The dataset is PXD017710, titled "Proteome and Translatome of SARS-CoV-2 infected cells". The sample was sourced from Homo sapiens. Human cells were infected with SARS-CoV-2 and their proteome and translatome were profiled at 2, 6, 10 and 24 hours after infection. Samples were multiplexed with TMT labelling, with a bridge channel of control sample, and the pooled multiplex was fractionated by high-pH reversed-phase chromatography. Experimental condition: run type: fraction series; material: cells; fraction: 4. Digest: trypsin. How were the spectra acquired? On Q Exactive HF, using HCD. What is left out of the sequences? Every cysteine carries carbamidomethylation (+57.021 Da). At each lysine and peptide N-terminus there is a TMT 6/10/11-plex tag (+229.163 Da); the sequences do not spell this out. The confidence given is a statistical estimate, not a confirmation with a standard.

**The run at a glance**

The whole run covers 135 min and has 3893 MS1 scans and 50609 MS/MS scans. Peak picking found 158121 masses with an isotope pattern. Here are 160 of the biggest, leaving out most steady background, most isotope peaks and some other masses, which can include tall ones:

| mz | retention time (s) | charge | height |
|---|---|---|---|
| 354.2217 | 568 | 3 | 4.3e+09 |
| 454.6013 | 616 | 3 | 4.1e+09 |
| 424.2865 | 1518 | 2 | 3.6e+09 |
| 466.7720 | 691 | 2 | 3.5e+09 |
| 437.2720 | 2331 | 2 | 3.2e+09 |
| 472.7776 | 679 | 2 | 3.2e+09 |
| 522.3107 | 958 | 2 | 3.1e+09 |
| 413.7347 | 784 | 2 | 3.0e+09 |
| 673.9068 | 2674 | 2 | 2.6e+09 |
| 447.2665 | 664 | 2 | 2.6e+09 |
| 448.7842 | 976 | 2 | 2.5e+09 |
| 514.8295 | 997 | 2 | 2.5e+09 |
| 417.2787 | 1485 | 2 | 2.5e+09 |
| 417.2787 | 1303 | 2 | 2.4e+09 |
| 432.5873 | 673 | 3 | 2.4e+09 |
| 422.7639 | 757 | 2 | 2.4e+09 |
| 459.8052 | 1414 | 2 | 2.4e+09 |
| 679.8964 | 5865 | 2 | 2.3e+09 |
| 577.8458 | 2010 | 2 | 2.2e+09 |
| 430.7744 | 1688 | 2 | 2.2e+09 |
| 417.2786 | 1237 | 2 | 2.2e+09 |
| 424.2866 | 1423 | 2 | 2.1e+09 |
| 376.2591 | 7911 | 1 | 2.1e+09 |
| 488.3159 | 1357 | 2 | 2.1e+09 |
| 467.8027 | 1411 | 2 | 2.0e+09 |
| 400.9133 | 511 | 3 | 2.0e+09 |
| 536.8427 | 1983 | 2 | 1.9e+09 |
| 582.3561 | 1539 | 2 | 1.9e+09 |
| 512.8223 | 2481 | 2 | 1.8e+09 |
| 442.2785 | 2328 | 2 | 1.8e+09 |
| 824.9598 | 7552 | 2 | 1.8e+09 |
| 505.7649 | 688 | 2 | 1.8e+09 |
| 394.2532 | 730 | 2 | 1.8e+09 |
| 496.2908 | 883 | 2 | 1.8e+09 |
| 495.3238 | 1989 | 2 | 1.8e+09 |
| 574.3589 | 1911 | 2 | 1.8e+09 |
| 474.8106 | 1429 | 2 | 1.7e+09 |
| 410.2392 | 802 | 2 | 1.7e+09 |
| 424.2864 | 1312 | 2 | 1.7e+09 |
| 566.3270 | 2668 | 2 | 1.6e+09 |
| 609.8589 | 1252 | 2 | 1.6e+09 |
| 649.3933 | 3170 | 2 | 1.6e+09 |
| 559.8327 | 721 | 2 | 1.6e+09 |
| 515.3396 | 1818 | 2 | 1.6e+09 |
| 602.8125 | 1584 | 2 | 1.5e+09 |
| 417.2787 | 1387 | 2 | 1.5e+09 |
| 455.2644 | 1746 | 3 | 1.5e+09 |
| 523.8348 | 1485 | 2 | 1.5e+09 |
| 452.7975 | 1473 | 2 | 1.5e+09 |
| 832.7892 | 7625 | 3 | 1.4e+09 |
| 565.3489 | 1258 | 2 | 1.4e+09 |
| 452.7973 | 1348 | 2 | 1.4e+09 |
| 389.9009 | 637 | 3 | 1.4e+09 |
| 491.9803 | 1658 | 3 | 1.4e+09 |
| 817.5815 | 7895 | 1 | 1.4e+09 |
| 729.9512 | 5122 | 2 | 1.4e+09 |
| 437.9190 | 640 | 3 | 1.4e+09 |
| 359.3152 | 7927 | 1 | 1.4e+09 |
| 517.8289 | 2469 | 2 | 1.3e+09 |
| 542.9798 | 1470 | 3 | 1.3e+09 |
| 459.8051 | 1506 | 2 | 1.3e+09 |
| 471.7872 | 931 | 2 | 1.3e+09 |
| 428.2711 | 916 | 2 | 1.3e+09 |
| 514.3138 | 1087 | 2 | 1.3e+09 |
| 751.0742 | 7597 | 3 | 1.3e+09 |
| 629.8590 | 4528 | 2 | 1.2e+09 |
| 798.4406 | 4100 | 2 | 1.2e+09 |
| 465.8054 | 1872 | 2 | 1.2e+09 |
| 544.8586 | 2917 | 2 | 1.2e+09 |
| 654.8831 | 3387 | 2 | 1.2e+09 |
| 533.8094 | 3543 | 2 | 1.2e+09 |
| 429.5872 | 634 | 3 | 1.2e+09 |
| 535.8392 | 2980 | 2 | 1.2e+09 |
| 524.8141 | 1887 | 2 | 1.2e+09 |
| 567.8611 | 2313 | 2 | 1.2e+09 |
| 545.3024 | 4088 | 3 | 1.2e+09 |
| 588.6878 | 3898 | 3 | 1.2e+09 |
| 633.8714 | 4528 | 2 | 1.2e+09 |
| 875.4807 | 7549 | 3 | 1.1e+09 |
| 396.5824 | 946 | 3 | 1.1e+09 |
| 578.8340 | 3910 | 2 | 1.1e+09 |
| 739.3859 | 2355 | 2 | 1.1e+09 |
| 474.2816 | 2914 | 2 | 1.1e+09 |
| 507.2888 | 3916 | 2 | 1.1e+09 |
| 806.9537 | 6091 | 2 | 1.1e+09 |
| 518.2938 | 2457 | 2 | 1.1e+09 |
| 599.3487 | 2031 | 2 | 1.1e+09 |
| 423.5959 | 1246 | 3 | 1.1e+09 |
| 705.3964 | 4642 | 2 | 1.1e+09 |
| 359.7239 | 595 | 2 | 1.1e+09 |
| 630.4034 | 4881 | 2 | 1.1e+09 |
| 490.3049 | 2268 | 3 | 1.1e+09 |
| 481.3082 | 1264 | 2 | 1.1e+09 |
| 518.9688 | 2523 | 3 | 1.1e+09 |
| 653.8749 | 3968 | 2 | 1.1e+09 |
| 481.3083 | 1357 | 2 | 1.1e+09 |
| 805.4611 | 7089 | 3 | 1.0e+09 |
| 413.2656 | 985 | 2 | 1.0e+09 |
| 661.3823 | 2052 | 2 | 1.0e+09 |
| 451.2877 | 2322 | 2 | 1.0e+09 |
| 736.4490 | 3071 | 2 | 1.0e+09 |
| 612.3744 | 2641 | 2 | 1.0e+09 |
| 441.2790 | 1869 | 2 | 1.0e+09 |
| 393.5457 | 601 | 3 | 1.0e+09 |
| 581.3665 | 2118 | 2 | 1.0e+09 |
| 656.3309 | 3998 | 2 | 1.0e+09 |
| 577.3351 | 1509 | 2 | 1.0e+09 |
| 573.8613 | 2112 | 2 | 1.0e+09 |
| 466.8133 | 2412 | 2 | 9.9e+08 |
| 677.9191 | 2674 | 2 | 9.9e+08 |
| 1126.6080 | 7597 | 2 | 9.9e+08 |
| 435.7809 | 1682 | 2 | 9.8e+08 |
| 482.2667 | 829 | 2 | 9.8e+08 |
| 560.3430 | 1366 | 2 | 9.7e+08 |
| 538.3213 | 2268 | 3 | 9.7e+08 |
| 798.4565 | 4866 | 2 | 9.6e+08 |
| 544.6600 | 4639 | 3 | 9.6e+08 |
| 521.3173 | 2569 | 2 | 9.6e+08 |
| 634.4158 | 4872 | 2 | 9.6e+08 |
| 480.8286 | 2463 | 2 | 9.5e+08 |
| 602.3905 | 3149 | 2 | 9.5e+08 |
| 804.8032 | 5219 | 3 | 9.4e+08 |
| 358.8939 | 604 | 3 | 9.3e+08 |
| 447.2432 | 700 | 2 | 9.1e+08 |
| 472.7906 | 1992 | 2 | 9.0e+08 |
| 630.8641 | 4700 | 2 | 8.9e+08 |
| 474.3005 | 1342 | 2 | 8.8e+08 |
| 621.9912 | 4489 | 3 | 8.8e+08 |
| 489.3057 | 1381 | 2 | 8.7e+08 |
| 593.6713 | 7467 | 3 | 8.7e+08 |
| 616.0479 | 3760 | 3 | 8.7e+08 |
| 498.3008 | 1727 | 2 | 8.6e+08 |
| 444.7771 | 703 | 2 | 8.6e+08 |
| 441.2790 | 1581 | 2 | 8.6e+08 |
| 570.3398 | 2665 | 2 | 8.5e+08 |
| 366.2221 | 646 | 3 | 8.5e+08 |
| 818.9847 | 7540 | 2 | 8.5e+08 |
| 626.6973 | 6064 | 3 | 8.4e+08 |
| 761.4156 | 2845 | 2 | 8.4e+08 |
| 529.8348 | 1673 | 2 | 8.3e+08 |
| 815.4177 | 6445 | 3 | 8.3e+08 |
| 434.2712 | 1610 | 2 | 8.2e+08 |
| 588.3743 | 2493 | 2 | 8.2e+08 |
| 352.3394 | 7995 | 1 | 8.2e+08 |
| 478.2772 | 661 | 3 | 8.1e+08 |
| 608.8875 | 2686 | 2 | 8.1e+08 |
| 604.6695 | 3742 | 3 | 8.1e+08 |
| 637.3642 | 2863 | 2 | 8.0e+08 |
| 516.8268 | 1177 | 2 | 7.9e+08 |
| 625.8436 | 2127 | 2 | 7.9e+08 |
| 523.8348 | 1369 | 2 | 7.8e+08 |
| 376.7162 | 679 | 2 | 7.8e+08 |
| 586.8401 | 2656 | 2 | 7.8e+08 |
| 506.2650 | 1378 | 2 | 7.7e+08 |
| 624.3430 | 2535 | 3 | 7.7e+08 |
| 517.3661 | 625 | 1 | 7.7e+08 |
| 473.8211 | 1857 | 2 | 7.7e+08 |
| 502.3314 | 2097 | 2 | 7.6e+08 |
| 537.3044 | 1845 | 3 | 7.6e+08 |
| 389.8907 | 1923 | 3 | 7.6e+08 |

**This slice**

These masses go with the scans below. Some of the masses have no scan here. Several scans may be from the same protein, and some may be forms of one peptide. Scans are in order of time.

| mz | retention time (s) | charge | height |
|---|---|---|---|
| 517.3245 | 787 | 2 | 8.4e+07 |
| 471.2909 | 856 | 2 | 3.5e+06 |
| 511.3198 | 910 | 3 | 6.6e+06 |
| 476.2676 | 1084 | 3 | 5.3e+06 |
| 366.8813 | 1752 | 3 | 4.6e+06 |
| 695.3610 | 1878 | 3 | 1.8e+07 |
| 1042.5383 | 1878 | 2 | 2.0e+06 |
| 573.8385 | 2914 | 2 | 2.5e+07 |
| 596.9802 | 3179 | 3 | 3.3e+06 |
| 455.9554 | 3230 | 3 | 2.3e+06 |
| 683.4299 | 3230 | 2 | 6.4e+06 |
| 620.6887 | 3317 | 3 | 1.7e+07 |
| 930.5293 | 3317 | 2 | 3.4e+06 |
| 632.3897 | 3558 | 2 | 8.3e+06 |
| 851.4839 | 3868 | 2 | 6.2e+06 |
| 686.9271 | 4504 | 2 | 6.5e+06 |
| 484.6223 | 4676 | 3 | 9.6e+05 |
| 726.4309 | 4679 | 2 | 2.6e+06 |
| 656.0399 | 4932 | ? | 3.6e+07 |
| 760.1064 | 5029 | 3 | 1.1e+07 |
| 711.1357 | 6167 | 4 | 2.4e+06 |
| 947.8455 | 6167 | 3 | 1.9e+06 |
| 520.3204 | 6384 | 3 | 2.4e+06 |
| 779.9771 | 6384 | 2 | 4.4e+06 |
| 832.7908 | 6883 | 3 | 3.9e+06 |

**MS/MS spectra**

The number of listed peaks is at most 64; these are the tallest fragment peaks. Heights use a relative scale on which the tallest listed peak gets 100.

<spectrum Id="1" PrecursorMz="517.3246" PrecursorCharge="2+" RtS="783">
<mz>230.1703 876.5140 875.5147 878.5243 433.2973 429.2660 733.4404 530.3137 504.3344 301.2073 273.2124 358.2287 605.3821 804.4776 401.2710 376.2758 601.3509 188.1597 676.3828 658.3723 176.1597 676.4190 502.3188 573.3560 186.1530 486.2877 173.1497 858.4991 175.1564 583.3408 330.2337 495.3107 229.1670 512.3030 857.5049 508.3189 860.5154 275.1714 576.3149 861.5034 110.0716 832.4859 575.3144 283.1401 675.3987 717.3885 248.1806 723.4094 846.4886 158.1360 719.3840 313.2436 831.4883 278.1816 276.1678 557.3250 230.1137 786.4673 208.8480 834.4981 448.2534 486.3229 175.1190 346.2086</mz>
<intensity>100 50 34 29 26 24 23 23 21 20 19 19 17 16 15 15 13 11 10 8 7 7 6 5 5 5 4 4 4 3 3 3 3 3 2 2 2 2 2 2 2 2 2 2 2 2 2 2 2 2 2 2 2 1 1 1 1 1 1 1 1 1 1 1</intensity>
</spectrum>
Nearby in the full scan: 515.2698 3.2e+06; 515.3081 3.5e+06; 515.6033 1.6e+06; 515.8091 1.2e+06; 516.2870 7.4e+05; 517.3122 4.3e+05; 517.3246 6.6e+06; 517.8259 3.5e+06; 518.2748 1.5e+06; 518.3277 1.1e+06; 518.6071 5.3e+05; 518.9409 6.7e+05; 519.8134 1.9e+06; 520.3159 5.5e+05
Peaks accounted for:
int(GAT) 230.1137
cleaved tag 230.1703
a_1 273.2124
b_1 301.2073
a_2 330.2337
b_2 358.2287
y_1 376.2758
a_3 401.2710
b_3 429.2660
y_2 433.2973
y_3-H2O 486.3229
a_4 502.3188
y_3 504.3344
parent-H2O^2+ 508.3189
b_4-H2O 512.3030
b_4 530.3137
a_5 573.3560
b_5-H2O 583.3408
b_5 601.3509
y_4 605.3821
b_6 658.3723
y_5 676.4190
y_6 733.4404
Top hit: AGATAGK [almost certain]

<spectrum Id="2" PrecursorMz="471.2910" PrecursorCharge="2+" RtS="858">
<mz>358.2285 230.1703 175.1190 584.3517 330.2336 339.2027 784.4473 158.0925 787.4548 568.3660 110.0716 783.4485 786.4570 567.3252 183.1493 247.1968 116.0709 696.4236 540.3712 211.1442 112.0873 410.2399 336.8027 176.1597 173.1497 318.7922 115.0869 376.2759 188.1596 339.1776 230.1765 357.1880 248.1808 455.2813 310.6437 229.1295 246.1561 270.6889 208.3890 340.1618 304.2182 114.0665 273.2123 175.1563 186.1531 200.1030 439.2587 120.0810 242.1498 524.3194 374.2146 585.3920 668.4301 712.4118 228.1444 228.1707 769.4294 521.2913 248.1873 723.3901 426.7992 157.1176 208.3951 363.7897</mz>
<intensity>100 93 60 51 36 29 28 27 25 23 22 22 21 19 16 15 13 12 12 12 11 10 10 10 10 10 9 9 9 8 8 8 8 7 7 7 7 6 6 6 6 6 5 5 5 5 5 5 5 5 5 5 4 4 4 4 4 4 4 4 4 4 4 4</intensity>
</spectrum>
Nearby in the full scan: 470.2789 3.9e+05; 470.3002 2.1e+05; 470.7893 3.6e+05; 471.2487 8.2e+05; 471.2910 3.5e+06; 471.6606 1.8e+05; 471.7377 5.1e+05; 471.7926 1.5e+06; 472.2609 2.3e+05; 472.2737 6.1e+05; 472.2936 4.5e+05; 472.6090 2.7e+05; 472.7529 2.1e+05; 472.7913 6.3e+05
Peaks accounted for:
imm R-NH3 112.0873
y_1-NH3 158.0925
y_1 175.1190
int(PL-CO) 183.1493
int(QA) 200.1030
int(PL) 211.1442
y_2-H2O 228.1444
y_2-NH3 229.1295
cleaved tag 230.1703
int(LQ) 242.1498
y_2 246.1561
a_1 273.2123
a_2 330.2336
int(PLQ) 339.2027
y_3-NH3 357.1880
b_2 358.2285
y_3 374.2146
int(PLQA) 410.2399
b_3 455.2813
a_4 540.3712
y_5-NH3 567.3252
b_4 568.3660
y_5 584.3517
a_5 668.4301
b_5 696.4236
Top hit: AGPLQAR [highly likely]

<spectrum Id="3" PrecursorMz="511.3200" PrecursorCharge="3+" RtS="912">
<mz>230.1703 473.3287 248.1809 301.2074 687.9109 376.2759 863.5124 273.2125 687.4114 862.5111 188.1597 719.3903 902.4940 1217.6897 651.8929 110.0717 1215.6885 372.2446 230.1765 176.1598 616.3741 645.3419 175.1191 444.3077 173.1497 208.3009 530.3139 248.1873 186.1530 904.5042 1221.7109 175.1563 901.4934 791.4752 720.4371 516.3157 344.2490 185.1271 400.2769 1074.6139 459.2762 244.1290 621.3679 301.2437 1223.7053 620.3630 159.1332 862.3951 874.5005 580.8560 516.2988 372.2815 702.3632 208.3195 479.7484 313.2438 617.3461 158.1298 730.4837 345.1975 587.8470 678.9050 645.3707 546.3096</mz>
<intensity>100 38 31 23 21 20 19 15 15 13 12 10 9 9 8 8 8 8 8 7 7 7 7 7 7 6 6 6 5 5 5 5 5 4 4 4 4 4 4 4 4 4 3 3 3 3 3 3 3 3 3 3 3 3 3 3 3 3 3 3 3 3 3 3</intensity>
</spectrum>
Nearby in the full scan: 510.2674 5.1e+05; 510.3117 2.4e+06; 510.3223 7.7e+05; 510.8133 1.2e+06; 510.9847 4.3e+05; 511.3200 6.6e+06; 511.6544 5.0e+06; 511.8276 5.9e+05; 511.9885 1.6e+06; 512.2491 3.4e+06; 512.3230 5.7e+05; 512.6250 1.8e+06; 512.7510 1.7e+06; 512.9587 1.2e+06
Peaks accounted for:
cleaved tag 230.1703
a_1 273.2125
b_1 301.2074
a_2 344.2490
b_2 372.2446
y_1 376.2759
y_4^2+ 444.3077
b_3 459.2762
y_2 473.3287
b_4 516.2988
b_7^2+ 530.3139
y_7^2+ 580.8560
y_8^2+ 616.3741
a_5 617.3461
b_5 645.3419
b_6 702.3632
Top hit: AASGEGKPK [almost certain]

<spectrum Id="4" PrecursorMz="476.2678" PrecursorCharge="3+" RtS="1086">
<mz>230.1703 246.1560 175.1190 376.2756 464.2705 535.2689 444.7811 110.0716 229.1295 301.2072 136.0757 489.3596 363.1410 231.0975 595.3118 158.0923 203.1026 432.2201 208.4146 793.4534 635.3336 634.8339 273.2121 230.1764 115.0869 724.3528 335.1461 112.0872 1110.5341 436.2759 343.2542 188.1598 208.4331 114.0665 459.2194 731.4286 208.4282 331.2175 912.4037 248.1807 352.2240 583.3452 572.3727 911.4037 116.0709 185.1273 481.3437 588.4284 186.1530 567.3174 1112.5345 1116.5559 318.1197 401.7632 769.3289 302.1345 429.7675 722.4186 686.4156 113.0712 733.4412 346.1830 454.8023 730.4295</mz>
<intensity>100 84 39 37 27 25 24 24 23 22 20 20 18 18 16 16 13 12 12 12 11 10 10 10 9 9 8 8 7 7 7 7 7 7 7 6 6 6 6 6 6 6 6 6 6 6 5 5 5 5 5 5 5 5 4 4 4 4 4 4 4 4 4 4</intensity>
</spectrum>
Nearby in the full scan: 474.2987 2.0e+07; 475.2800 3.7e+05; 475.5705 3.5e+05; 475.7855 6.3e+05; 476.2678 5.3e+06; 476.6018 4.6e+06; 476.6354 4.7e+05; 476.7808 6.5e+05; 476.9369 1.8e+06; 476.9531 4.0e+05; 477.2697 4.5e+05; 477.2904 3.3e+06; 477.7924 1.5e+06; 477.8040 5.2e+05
Peaks accounted for:
imm R-NH3 112.0872
imm Y 136.0757
cleaved tag 230.1703
a_1 273.2121
b_1 301.2072
y_4^2+ 352.2240
y_1 376.2756
a_2 436.2759
b_2 464.2705
a_3 567.3174
y_3-NH3 572.3727
b_3 595.3118
y_4-NH3 686.4156
b_4 724.3528
Top hit: AYMENGRK [almost certain]

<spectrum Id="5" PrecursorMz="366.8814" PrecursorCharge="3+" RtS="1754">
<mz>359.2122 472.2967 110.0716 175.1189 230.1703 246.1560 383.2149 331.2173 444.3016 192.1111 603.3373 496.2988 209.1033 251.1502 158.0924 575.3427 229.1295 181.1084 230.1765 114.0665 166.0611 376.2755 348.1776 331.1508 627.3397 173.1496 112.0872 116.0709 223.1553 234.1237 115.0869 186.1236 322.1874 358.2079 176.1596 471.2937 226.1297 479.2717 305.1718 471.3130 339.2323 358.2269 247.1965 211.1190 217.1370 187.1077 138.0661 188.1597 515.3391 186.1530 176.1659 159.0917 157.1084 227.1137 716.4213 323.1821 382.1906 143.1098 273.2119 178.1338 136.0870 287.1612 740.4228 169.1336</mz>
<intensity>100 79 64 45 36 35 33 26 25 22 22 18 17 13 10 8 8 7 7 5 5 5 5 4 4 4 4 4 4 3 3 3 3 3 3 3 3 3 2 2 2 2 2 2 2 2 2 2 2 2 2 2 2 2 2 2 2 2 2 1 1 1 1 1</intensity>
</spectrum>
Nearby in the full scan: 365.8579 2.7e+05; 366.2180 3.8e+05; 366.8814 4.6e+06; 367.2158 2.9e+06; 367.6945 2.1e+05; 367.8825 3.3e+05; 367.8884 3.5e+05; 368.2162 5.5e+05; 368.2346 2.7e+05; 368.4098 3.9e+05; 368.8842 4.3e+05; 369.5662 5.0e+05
Peaks accounted for:
imm H 110.0716
imm R-NH3 112.0872
y_1-H2O 157.1084
y_1-NH3 158.0924
y_1 175.1189
int(HA-CO) 181.1084
y_3^2+ 192.1111
int(HA) 209.1033
int(LH-CO) 223.1553
y_2-NH3 229.1295
cleaved tag 230.1703
y_2 246.1560
int(LH) 251.1502
int(LHA) 322.1874
a_1 331.2173
b_1 359.2122
int(MLH) 382.1906
y_3 383.2149
a_2 444.3016
b_2 472.2967
y_4-NH3 479.2717
y_4 496.2988
a_3 575.3427
b_3 603.3373
y_5 627.3397
b_4 716.4213
y_6 740.4228
Top hit: ELMLHAR [almost certain]

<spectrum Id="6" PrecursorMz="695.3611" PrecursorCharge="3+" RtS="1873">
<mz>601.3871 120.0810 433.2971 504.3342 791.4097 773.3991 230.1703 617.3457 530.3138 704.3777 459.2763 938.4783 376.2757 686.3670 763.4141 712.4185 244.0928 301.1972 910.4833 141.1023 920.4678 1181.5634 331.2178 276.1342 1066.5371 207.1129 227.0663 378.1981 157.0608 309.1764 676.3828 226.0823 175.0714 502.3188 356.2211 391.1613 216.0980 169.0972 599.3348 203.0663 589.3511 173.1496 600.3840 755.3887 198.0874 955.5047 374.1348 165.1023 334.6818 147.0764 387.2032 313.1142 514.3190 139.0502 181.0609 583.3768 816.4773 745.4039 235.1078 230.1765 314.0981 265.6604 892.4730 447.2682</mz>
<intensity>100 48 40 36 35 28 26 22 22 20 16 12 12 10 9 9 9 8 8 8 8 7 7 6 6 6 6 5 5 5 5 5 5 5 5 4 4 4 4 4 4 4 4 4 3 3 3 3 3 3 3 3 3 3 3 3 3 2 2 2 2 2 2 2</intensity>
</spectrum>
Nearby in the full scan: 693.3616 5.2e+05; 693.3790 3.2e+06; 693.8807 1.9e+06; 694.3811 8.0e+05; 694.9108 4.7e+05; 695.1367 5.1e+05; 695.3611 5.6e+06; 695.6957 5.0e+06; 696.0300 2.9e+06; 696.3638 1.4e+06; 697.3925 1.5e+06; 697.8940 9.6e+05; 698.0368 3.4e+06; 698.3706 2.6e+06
Peaks accounted for:
imm F 120.0810
int(PA-CO) 141.1023
int(SS-CO) 147.0764
int(SS-H2O) 157.0608
int(PA) 169.0972
int(SS) 175.0714
int(SQ-H2O) 198.0874
int(DS) 203.0663
int(SF-CO) 207.1129
int(SQ) 216.0980
cleaved tag 230.1703
int(SF) 235.1078
int(QD) 244.0928
int(FQ) 276.1342
y_4^2+ 301.1972
b_1 331.2178
y_1 376.2757
int(FQD) 391.1613
y_2 433.2971
b_2 459.2763
a_3 502.3188
y_3 504.3342
b_3 530.3138
y_4-H2O 583.3768
a_4 589.3511
b_4-H2O 599.3348
y_4 601.3871
b_4 617.3457
a_5 676.3828
b_5-H2O 686.3670
b_5 704.3777
y_5-NH3 712.4185
a_6 763.4141
b_6-H2O 773.3991
b_6 791.4097
y_6 816.4773
a_7 910.4833
b_7-H2O 920.4678
b_7 938.4783
b_8 1066.5371
b_9 1181.5634
Top hit: TQASSSFQDSSQPAGK [almost certain]

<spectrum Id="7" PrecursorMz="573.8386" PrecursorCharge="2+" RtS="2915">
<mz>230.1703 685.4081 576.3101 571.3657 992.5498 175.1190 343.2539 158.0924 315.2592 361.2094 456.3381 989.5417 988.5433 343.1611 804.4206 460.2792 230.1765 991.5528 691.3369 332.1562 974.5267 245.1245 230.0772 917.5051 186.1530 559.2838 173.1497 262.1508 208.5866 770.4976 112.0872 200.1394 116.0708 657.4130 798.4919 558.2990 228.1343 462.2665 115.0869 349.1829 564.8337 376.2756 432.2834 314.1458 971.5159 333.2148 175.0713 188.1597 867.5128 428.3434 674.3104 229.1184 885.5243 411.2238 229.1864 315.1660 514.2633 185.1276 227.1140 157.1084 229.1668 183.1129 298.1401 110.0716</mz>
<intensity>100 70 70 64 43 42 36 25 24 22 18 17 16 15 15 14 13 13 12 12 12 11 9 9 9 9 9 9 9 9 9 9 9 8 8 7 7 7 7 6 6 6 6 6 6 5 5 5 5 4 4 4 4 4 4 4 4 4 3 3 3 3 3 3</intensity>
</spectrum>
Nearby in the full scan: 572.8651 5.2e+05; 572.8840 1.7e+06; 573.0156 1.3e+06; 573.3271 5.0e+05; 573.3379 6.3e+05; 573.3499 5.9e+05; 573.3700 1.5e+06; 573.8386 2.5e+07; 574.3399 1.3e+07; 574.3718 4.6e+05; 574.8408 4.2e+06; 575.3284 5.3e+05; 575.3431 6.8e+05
Peaks accounted for:
imm R-NH3 112.0872
y_1-H2O 157.1084
y_1-NH3 158.0924
int(SS) 175.0713
y_1 175.1190
int(NI-CO) 200.1394
int(NI) 228.1343
int(ID) 229.1184
int(DN) 230.0772
cleaved tag 230.1703
y_2-NH3 245.1245
y_2 262.1508
int(NIS) 315.1660
a_1 315.2592
y_3-NH3 332.1562
int(IDN) 343.1611
b_1 343.2539
y_3 349.1829
a_2 428.3434
b_2 456.3381
y_4 462.2665
y_5-H2O 558.2990
y_5-NH3 559.2838
parent-H2O^2+ 564.8337
b_3 571.3657
y_5 576.3101
a_4 657.4130
y_6-NH3 674.3104
b_4 685.4081
y_6 691.3369
a_5 770.4976
b_5 798.4919
y_7 804.4206
b_6-H2O 867.5128
b_6 885.5243
Top hit: LIDNISSR [almost certain]

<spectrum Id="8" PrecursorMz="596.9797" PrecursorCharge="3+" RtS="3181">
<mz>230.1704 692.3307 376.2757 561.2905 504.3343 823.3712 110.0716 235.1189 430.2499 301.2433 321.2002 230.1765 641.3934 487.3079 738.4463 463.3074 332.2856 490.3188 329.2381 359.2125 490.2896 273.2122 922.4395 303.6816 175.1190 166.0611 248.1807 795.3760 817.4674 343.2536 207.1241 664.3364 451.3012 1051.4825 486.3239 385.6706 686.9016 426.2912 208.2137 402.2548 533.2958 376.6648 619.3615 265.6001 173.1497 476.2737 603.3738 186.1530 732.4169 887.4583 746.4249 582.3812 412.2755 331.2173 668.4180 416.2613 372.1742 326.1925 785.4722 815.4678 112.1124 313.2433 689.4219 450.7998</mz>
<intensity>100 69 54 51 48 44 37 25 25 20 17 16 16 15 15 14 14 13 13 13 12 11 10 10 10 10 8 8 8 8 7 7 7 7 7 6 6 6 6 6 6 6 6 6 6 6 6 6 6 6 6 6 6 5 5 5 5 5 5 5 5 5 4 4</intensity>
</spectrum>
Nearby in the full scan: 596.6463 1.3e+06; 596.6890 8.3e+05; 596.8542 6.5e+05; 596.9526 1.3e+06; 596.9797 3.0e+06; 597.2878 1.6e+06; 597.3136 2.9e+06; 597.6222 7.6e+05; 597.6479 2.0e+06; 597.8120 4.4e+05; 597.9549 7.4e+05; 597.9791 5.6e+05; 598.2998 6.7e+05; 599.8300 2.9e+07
Peaks accounted for:
imm H 110.0716
int(PH-CO) 207.1241
cleaved tag 230.1704
int(PH) 235.1189
y_3^2+ 321.2002
a_1 331.2173
b_1 359.2125
y_1 376.2757
a_2 402.2548
b_2 430.2499
y_2-H2O 486.3239
y_2-NH3 487.3079
y_2 504.3343
a_3 533.2958
b_3 561.2905
y_3 641.3934
a_4 664.3364
b_4 692.3307
y_4 738.4463
a_5 795.3760
b_5 823.3712
b_6 922.4395
b_7 1051.4825
Top hit: EAMMMVEPHQK [almost certain]

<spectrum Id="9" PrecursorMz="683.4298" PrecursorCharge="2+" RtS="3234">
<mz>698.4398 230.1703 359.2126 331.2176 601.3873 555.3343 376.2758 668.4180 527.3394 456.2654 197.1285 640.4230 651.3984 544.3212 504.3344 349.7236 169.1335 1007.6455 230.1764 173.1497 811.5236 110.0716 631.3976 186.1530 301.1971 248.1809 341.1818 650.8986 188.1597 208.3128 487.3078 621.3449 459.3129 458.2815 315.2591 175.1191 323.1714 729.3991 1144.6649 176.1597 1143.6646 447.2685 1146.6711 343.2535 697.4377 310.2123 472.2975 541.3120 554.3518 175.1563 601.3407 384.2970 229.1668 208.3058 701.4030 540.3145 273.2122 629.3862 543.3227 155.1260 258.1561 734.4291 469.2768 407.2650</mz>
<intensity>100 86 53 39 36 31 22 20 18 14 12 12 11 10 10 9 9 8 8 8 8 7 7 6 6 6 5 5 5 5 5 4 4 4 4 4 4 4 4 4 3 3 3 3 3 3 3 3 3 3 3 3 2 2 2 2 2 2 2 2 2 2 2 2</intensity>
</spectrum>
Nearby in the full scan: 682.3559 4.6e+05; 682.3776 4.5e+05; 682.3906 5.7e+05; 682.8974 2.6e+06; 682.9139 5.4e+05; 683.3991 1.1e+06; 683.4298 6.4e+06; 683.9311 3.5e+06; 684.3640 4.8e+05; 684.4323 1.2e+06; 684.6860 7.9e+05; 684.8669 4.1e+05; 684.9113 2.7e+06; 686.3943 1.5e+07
Peaks accounted for:
int(PV-CO) 169.1335
int(PV) 197.1285
cleaved tag 230.1703
int(PVL) 310.2123
int(PPQ) 323.1714
a_1 331.2176
y_4^2+ 349.7236
b_1 359.2126
y_1 376.2758
int(PVLP) 407.2650
b_2 456.2654
y_2-NH3 487.3078
y_2 504.3344
a_3 527.3394
b_3 555.3343
y_3 601.3873
a_4 640.4230
b_4 668.4180
y_4 698.4398
y_5 811.5236
y_7 1007.6455
Top hit: EPVLPPQK [almost certain]

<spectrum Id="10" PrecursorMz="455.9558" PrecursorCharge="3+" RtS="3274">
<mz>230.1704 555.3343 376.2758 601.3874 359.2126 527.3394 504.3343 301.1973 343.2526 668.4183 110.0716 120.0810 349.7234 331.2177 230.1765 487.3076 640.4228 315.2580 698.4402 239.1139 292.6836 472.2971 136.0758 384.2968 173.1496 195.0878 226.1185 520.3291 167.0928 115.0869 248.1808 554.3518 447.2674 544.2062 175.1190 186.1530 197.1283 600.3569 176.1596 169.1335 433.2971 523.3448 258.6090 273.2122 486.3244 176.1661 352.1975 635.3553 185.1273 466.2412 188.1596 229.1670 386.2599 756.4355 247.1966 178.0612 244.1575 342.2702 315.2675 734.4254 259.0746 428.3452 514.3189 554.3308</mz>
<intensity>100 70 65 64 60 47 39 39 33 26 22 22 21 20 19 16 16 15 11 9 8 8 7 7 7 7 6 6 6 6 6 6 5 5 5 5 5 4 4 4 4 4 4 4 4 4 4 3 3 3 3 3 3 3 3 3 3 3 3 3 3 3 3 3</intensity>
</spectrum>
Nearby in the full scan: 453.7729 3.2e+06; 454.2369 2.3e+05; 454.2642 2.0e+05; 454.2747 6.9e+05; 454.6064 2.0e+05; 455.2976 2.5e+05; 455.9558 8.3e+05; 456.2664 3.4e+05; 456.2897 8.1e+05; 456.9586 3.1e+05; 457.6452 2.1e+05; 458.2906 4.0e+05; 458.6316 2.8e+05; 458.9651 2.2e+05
The same neutral mass as scan 9, in a different charge state. Recurring here: scan 9's b_1, b_3, b_4, y_1, y_2, y_3, y_4 and y_4^2+.
Peaks accounted for:
int(PV-CO) 169.1335
int(PV) 197.1283
int(PQ) 226.1185
cleaved tag 230.1704
y_2-NH3^2+ 244.1575
y_3-NH3^2+ 292.6836
y_3^2+ 301.1973
a_1 331.2177
y_4^2+ 349.7234
b_1 359.2126
y_1 376.2758
y_2-H2O 486.3244
y_2-NH3 487.3076
y_2 504.3343
a_3 527.3394
b_3 555.3343
y_3 601.3874
a_4 640.4228
b_4 668.4183
y_4 698.4402
Top hit: EPVLPPQK [almost certain]

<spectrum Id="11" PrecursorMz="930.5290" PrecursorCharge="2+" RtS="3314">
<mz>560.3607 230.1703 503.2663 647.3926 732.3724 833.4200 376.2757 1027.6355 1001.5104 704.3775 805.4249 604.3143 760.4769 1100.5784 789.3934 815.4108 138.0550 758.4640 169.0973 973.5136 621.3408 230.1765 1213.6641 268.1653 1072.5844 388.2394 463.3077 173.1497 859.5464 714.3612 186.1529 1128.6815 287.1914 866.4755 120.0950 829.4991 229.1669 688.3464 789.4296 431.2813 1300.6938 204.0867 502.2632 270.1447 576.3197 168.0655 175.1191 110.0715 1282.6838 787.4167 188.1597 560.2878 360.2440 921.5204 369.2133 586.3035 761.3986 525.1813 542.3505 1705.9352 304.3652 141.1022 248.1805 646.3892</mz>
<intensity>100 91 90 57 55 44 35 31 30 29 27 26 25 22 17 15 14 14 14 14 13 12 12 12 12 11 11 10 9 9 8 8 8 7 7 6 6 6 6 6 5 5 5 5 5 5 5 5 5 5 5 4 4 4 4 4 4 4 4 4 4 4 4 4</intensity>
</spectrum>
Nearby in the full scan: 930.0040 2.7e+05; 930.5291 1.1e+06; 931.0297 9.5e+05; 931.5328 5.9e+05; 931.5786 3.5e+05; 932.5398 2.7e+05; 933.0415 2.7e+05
Peaks accounted for:
int(PA-CO) 141.1022
int(PA) 169.0973
cleaved tag 230.1703
int(PAV) 268.1653
int(TPA) 270.1447
b_1 287.1914
a_2 360.2440
int(TPAV) 369.2133
y_1 376.2757
b_2 388.2394
y_2 463.3077
b_3 503.2663
y_3-H2O 542.3505
y_3 560.3607
a_4 576.3197
b_4-H2O 586.3035
b_4 604.3143
y_4 647.3926
a_5 704.3775
b_5-H2O 714.3612
b_5 732.3724
y_5 760.4769
a_6 805.4249
b_6-H2O 815.4108
b_6 833.4200
y_6 859.5464
parent-H2O^2+ 921.5204
a_8 973.5136
b_8 1001.5104
y_8 1027.6355
a_9 1072.5844
b_9 1100.5784
y_9 1128.6815
b_10 1213.6641
b_11-H2O 1282.6838
b_11 1300.6938
Top hit: GTDTQTPAVLSPSK [almost certain]

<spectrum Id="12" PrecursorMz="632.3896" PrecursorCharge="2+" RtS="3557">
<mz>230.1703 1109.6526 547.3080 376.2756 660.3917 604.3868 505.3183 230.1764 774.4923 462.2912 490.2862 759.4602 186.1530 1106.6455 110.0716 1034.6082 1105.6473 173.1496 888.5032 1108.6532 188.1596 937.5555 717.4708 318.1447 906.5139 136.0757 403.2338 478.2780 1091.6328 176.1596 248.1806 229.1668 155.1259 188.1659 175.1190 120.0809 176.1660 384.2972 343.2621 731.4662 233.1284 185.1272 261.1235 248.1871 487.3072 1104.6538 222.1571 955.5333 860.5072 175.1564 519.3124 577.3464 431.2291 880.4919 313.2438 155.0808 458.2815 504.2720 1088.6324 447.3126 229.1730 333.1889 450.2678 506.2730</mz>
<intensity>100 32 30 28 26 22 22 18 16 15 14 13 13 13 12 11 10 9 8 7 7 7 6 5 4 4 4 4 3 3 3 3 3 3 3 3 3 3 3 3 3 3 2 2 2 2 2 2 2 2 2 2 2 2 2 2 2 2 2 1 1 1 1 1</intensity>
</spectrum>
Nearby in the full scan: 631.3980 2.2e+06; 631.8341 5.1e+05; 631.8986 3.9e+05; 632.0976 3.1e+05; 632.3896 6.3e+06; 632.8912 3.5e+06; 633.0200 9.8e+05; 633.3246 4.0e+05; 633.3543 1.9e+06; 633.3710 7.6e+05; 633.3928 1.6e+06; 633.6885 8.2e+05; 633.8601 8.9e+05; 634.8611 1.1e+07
Peaks accounted for:
imm Y 136.0757
cleaved tag 230.1703
y_1 376.2756
a_2 462.2912
y_2-H2O 487.3072
b_2 490.2862
y_2 505.3183
a_3 519.3124
b_3 547.3080
y_3 604.3868
b_4 660.3917
y_4 717.4708
a_5 731.4662
b_5 759.4602
y_5 774.4923
a_6 860.5072
b_6 888.5032
y_6 937.5555
Top hit: PYGIVEK [almost certain]

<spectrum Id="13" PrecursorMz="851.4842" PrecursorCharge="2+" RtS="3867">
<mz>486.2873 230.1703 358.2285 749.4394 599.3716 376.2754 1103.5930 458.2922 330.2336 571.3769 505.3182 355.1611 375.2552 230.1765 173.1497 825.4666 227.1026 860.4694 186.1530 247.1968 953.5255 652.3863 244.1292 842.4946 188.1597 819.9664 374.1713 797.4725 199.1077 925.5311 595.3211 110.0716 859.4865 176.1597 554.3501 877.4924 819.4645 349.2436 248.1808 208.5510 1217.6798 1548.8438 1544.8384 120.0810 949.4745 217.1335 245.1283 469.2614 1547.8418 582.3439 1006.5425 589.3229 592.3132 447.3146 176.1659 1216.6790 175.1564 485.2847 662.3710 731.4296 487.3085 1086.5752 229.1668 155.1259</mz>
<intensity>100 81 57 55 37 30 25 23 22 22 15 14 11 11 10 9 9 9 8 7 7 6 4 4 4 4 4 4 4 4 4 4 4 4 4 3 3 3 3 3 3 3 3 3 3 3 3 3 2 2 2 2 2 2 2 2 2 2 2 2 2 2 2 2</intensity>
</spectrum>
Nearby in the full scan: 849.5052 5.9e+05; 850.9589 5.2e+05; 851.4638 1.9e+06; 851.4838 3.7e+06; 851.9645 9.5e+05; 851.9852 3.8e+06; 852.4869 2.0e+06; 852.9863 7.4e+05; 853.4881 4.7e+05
Peaks accounted for:
imm F 120.0810
int(PE-CO) 199.1077
int(PF-CO) 217.1335
int(PE) 227.1026
cleaved tag 230.1703
int(PF) 245.1283
a_1 330.2336
int(PEQ) 355.1611
b_1 358.2285
int(PFE) 374.1713
y_1 376.2754
a_2 458.2922
b_2-NH3 469.2614
b_2 486.2873
y_2-H2O 487.3085
y_2 505.3182
a_3 571.3769
b_3-NH3 582.3439
b_3 599.3716
y_3 652.3863
y_4-H2O 731.4296
y_4 749.4394
a_5 797.4725
b_5 825.4666
y_5-H2O 859.4865
y_5-NH3 860.4694
y_5 877.4924
a_6 925.5311
b_6 953.5255
y_6 1006.5425
y_7-NH3 1086.5752
y_7 1103.5930
y_8 1216.6790
Top hit: QQLPEQPFEK [almost certain]

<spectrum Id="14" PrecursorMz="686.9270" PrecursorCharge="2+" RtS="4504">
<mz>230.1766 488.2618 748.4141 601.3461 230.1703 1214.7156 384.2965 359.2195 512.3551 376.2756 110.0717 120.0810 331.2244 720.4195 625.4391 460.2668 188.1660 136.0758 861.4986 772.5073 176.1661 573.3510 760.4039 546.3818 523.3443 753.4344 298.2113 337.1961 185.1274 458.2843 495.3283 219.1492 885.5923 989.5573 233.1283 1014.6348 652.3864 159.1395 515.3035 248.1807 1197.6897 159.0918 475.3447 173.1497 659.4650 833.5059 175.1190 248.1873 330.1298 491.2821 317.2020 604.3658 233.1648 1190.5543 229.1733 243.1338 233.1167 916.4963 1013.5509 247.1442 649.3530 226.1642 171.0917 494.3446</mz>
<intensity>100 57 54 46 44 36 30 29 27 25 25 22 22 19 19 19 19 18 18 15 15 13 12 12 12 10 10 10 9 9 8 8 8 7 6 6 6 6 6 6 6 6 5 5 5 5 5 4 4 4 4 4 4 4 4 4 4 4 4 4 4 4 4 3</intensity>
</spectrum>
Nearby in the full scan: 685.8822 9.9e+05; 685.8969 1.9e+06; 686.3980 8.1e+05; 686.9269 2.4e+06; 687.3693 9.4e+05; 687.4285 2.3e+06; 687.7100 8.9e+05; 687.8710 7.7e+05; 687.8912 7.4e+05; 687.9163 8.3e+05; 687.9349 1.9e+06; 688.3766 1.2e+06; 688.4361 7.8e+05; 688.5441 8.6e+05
Peaks accounted for: nothing assigned
Top hit: no reliable match

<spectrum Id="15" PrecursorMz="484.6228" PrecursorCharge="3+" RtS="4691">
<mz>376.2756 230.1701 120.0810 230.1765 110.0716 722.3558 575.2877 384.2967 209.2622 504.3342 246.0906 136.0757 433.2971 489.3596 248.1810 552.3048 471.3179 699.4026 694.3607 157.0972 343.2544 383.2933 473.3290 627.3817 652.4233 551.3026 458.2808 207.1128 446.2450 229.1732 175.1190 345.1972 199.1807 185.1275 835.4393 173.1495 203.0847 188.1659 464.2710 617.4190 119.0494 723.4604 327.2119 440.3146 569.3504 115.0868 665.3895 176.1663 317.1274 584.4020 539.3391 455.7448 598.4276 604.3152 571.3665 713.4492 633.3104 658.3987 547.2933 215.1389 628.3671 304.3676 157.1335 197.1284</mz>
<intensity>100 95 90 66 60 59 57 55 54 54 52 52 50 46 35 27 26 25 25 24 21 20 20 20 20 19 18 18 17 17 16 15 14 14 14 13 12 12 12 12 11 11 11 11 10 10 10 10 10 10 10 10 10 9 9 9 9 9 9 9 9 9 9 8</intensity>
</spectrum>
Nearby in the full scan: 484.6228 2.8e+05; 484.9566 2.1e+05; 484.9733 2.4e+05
Peaks accounted for:
imm F 120.0810
cleaved tag 230.1701
y_1 376.2756
y_2 433.2971
b_2 446.2450
y_3 504.3342
a_3 547.2933
b_3 575.2877
y_4 617.4190
a_4 694.3607
b_4 722.3558
b_5 835.4393
Top hit: SEEFLIAGK [almost certain]

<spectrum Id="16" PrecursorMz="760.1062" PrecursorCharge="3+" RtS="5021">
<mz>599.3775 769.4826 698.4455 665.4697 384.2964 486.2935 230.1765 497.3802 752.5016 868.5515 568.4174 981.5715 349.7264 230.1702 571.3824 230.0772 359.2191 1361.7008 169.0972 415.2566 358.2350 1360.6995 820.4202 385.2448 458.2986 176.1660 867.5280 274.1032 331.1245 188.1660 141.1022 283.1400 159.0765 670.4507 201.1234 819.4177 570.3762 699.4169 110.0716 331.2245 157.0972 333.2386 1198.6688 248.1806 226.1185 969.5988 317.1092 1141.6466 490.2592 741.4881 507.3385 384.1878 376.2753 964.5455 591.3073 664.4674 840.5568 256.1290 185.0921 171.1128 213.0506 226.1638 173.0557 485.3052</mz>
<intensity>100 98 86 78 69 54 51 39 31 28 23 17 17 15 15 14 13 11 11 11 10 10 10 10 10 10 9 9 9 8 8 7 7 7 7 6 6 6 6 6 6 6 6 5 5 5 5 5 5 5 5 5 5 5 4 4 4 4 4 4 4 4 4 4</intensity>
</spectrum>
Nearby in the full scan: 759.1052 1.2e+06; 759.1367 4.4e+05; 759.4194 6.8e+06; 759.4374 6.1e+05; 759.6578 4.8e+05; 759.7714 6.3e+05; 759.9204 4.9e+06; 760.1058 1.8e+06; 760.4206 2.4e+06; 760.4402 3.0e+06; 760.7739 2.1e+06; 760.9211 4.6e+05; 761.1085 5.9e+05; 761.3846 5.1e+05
Peaks accounted for: nothing assigned
Top hit: no confident match

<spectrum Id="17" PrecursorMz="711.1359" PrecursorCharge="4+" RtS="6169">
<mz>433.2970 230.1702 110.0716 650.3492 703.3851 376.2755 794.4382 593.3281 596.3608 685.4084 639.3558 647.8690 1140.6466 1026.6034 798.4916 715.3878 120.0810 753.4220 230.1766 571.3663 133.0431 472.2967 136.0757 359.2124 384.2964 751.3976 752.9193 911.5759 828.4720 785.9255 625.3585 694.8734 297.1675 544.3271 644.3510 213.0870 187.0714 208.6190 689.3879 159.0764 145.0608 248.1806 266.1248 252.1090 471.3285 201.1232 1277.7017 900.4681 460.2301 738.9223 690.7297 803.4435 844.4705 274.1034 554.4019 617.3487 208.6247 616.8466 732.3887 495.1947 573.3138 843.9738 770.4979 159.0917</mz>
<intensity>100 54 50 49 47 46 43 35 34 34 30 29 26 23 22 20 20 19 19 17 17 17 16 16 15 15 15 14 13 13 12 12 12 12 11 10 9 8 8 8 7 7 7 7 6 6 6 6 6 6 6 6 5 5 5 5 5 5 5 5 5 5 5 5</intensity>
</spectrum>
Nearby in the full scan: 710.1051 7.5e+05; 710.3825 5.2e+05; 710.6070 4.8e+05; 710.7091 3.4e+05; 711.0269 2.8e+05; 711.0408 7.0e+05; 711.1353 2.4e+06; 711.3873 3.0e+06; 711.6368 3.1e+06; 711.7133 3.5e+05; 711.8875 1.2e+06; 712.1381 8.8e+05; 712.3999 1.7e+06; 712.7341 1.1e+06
Peaks accounted for:
imm H 110.0716
imm C(cam) 133.0431
int(SG) 145.0608
int(TG) 159.0764
int(GE) 187.0714
int(VT) 201.1232
cleaved tag 230.1702
int(NH) 252.1090
int(HQ) 266.1248
int(SGE) 274.1034
y_3^2+ 297.1675
b_1 359.2124
y_1 376.2755
y_2 433.2970
y_7-H2O^2+ 460.2301
b_2 472.2967
int(DNHQ) 495.1947
b_3 571.3663
y_3 593.3281
b_9^2+ 639.3558
y_4 650.3492
b_4 685.4084
b_10-NH3^2+ 694.8734
b_10^2+ 703.3851
y_5 751.3976
b_11^2+ 752.9193
b_11^2+ iso1 753.4220
a_5 770.4979
b_12-H2O^2+ 794.4382
b_5 798.4916
b_12^2+ 803.4435
b_13-H2O^2+ 843.9738
b_13-NH3^2+ 844.4705
b_6 911.5759
b_7 1026.6034
b_8 1140.6466
b_9 1277.7017
Top hit: ELVNLIDNHQVTVISGETGCGK [almost certain]

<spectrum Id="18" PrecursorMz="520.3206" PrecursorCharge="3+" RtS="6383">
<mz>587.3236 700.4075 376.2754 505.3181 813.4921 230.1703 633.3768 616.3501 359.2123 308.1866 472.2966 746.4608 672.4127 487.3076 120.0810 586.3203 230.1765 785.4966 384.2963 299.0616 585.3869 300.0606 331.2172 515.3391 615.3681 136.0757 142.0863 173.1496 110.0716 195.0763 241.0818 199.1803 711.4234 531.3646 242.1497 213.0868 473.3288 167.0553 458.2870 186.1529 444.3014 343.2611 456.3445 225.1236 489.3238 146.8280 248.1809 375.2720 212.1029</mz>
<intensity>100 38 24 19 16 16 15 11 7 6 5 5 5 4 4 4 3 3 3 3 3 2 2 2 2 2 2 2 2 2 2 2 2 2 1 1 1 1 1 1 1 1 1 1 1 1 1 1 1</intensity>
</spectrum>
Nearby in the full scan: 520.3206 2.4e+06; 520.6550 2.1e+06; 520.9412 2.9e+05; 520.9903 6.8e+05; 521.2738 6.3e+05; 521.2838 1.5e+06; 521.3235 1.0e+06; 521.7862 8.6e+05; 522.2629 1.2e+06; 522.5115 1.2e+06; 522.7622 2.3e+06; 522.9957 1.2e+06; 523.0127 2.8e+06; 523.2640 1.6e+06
Peaks accounted for:
cleaved tag 230.1703
int(LQ) 242.1497
y_3-H2O^2+ 308.1866
a_1 331.2172
b_1 359.2123
y_1 376.2754
a_2 444.3014
b_2 472.2966
y_2-H2O 487.3076
y_2 505.3181
b_3 587.3236
y_3-H2O 615.3681
y_3-NH3 616.3501
y_3 633.3768
a_4 672.4127
b_4 700.4075
y_4 746.4608
a_5 785.4966
b_5 813.4921
Top hit: ELDILLQEK [almost certain]

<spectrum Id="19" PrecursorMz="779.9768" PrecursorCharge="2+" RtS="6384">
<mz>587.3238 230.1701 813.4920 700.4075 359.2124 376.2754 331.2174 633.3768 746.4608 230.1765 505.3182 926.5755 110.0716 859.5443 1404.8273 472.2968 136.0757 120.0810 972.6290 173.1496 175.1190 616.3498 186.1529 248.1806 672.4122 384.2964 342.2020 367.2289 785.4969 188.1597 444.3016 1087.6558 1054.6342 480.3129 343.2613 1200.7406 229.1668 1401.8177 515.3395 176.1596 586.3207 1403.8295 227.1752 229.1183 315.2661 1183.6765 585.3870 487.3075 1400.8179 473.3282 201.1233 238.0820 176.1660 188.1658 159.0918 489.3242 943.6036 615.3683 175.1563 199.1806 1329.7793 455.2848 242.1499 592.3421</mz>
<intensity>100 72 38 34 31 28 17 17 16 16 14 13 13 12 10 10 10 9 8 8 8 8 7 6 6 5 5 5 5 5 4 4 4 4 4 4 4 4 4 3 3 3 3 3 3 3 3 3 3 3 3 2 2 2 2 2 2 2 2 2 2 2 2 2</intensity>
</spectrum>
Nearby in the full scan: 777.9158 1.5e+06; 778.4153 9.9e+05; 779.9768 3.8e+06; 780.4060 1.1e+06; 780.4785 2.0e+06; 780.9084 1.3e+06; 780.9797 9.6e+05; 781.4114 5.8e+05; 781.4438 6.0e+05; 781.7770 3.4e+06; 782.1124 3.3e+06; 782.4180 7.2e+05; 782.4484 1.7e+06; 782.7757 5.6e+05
The same neutral mass as scan 18, at another charge and at about the same time. The peaks in common include that scan's b_2, b_3, b_4, b_5, y_1, y_2, y_3 and y_4.
Peaks accounted for:
int(IL-CO) 199.1806
int(LD-CO) 201.1233
int(IL) 227.1752
int(LD) 229.1183
cleaved tag 230.1701
int(LQ) 242.1499
a_1 331.2174
int(LDI) 342.2020
b_1 359.2124
y_1 376.2754
a_2 444.3016
int(LDIL) 455.2848
b_2 472.2968
y_2-H2O 487.3075
y_2 505.3182
b_3 587.3238
y_3-H2O 615.3683
y_3-NH3 616.3498
y_3 633.3768
a_4 672.4122
b_4 700.4075
y_4 746.4608
a_5 785.4969
b_5 813.4920
y_5 859.5443
b_6 926.5755
y_6 972.6290
b_7 1054.6342
y_7 1087.6558
b_8 1183.6765
y_8 1200.7406
Top hit: ELDILLQEK [almost certain]

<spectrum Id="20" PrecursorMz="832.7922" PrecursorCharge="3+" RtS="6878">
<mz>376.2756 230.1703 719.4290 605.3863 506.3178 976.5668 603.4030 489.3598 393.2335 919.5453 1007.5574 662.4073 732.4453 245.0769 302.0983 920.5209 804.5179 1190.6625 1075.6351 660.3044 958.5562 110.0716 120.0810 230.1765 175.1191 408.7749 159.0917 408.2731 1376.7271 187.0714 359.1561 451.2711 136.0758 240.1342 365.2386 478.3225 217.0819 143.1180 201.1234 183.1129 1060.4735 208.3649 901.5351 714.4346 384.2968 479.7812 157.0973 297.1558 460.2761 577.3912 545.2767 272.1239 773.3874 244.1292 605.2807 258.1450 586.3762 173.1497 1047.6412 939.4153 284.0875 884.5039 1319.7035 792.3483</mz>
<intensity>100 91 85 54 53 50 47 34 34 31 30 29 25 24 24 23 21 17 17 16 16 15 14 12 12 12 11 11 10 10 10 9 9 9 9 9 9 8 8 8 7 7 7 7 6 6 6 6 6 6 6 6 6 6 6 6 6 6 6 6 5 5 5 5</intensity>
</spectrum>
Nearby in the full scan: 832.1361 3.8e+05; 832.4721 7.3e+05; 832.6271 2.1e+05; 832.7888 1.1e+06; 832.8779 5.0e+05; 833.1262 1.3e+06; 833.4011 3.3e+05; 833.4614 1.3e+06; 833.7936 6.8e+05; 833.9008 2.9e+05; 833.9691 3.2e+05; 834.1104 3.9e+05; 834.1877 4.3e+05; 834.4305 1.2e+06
Peaks accounted for:
imm Y 136.0758
int(VG) 157.0973
int(LS-H2O) 183.1129
int(EG) 187.0714
int(LS) 201.1234
int(DE-CO) 217.0819
cleaved tag 230.1703
int(GLS-H2O) 240.1342
int(SGV) 244.1292
int(DE) 245.0769
int(GLS) 258.1450
int(GVD) 272.1239
int(DEG-H2O) 284.0875
int(DEG) 302.0983
int(SGVD) 359.1561
a_1 365.2386
y_1 376.2756
b_1 393.2335
a_2 478.3225
y_2 489.3598
b_2 506.3178
a_3 577.3912
y_3-NH3 586.3762
y_3 603.4030
b_3 605.3863
b_4 662.4073
y_4-H2O 714.4346
b_5 719.4290
y_4 732.4453
b_7-H2O 901.5351
b_7 919.5453
y_6 920.5209
b_8-H2O 958.5562
b_8 976.5668
y_7 1007.5574
a_9 1047.6412
b_9 1075.6351
b_10 1190.6625
b_11 1319.7035
b_12 1376.7271
Top hit: YLVGGLSGVDEGLSSTENLK [almost certain]

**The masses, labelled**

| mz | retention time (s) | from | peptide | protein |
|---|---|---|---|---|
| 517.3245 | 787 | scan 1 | AGATAGK | H1-3 |
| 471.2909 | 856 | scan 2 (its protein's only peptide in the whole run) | AGPLQAR | DEFA4 (rests on one peptide) |
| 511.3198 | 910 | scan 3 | AASGEGKPK | H1-3 |
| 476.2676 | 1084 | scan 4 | AYMENGRK | PM20D2 |
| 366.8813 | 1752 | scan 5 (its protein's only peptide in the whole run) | ELMLHAR | ATRAID (rests on one peptide) |
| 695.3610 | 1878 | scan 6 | TQASSSFQDSSQPAGK | NOP2 |
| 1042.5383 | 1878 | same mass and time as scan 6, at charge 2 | TQASSSFQDSSQPAGK | NOP2 |
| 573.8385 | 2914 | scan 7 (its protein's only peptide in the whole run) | LIDNISSR | MRPS27 (rests on one peptide) |
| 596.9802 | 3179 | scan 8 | EAMMMVEPHQK | KDM3B |
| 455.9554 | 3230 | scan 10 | EPVLPPQK | NDUFB6 |
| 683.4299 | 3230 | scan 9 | EPVLPPQK | NDUFB6 |
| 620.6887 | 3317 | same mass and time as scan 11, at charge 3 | GTDTQTPAVLSPSK | NOP2 |
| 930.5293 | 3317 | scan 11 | GTDTQTPAVLSPSK | NOP2 |
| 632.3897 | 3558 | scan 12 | PYGIVEK | NDUFB6 |
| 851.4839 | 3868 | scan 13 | QQLPEQPFEK | NOP2 |
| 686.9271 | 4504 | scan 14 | unlabelled | - |
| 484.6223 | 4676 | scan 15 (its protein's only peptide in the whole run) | SEEFLIAGK | TIMP1 (rests on one peptide) |
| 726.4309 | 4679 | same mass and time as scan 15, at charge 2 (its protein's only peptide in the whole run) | SEEFLIAGK | TIMP1 (rests on one peptide) |
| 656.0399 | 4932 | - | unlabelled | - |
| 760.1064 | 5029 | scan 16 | unlabelled | - |
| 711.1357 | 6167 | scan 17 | ELVNLIDNHQVTVISGETGCGK | DHX36 |
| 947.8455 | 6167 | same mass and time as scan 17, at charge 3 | ELVNLIDNHQVTVISGETGCGK | DHX36 |
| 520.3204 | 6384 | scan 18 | ELDILLQEK | DHX36 |
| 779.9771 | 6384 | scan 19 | ELDILLQEK | DHX36 |
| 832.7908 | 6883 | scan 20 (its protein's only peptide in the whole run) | YLVGGLSGVDEGLSSTENLK | TEX10 (rests on one peptide) |

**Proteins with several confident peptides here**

- Scans 1 and 3: 2 peptides of Histone H1.3 (H1-3, P16402). These scans cover residues 27-33 and 112-120 of its 221 residues.
- Scans 6, 11 and 13: 3 peptides of 28S rRNA (cytosine(4447)-C(5))-methyltransferase (NOP2, P46087). These scans cover residues 670-685, 722-735 and 758-767 of its 812 residues.
- Scans 9, 10 and 12: 2 peptides of NADH dehydrogenase [ubiquinone] 1 beta subcomplex subunit 6 (NDUFB6, O95139). These scans cover residues 32-39 and 94-100 of its 128 residues.
- Scans 17, 18 and 19: 2 peptides of ATP-dependent DNA/RNA helicase DHX36 (DHX36, Q9H2U1). These scans cover residues 215-236 and 952-960 of its 1008 residues.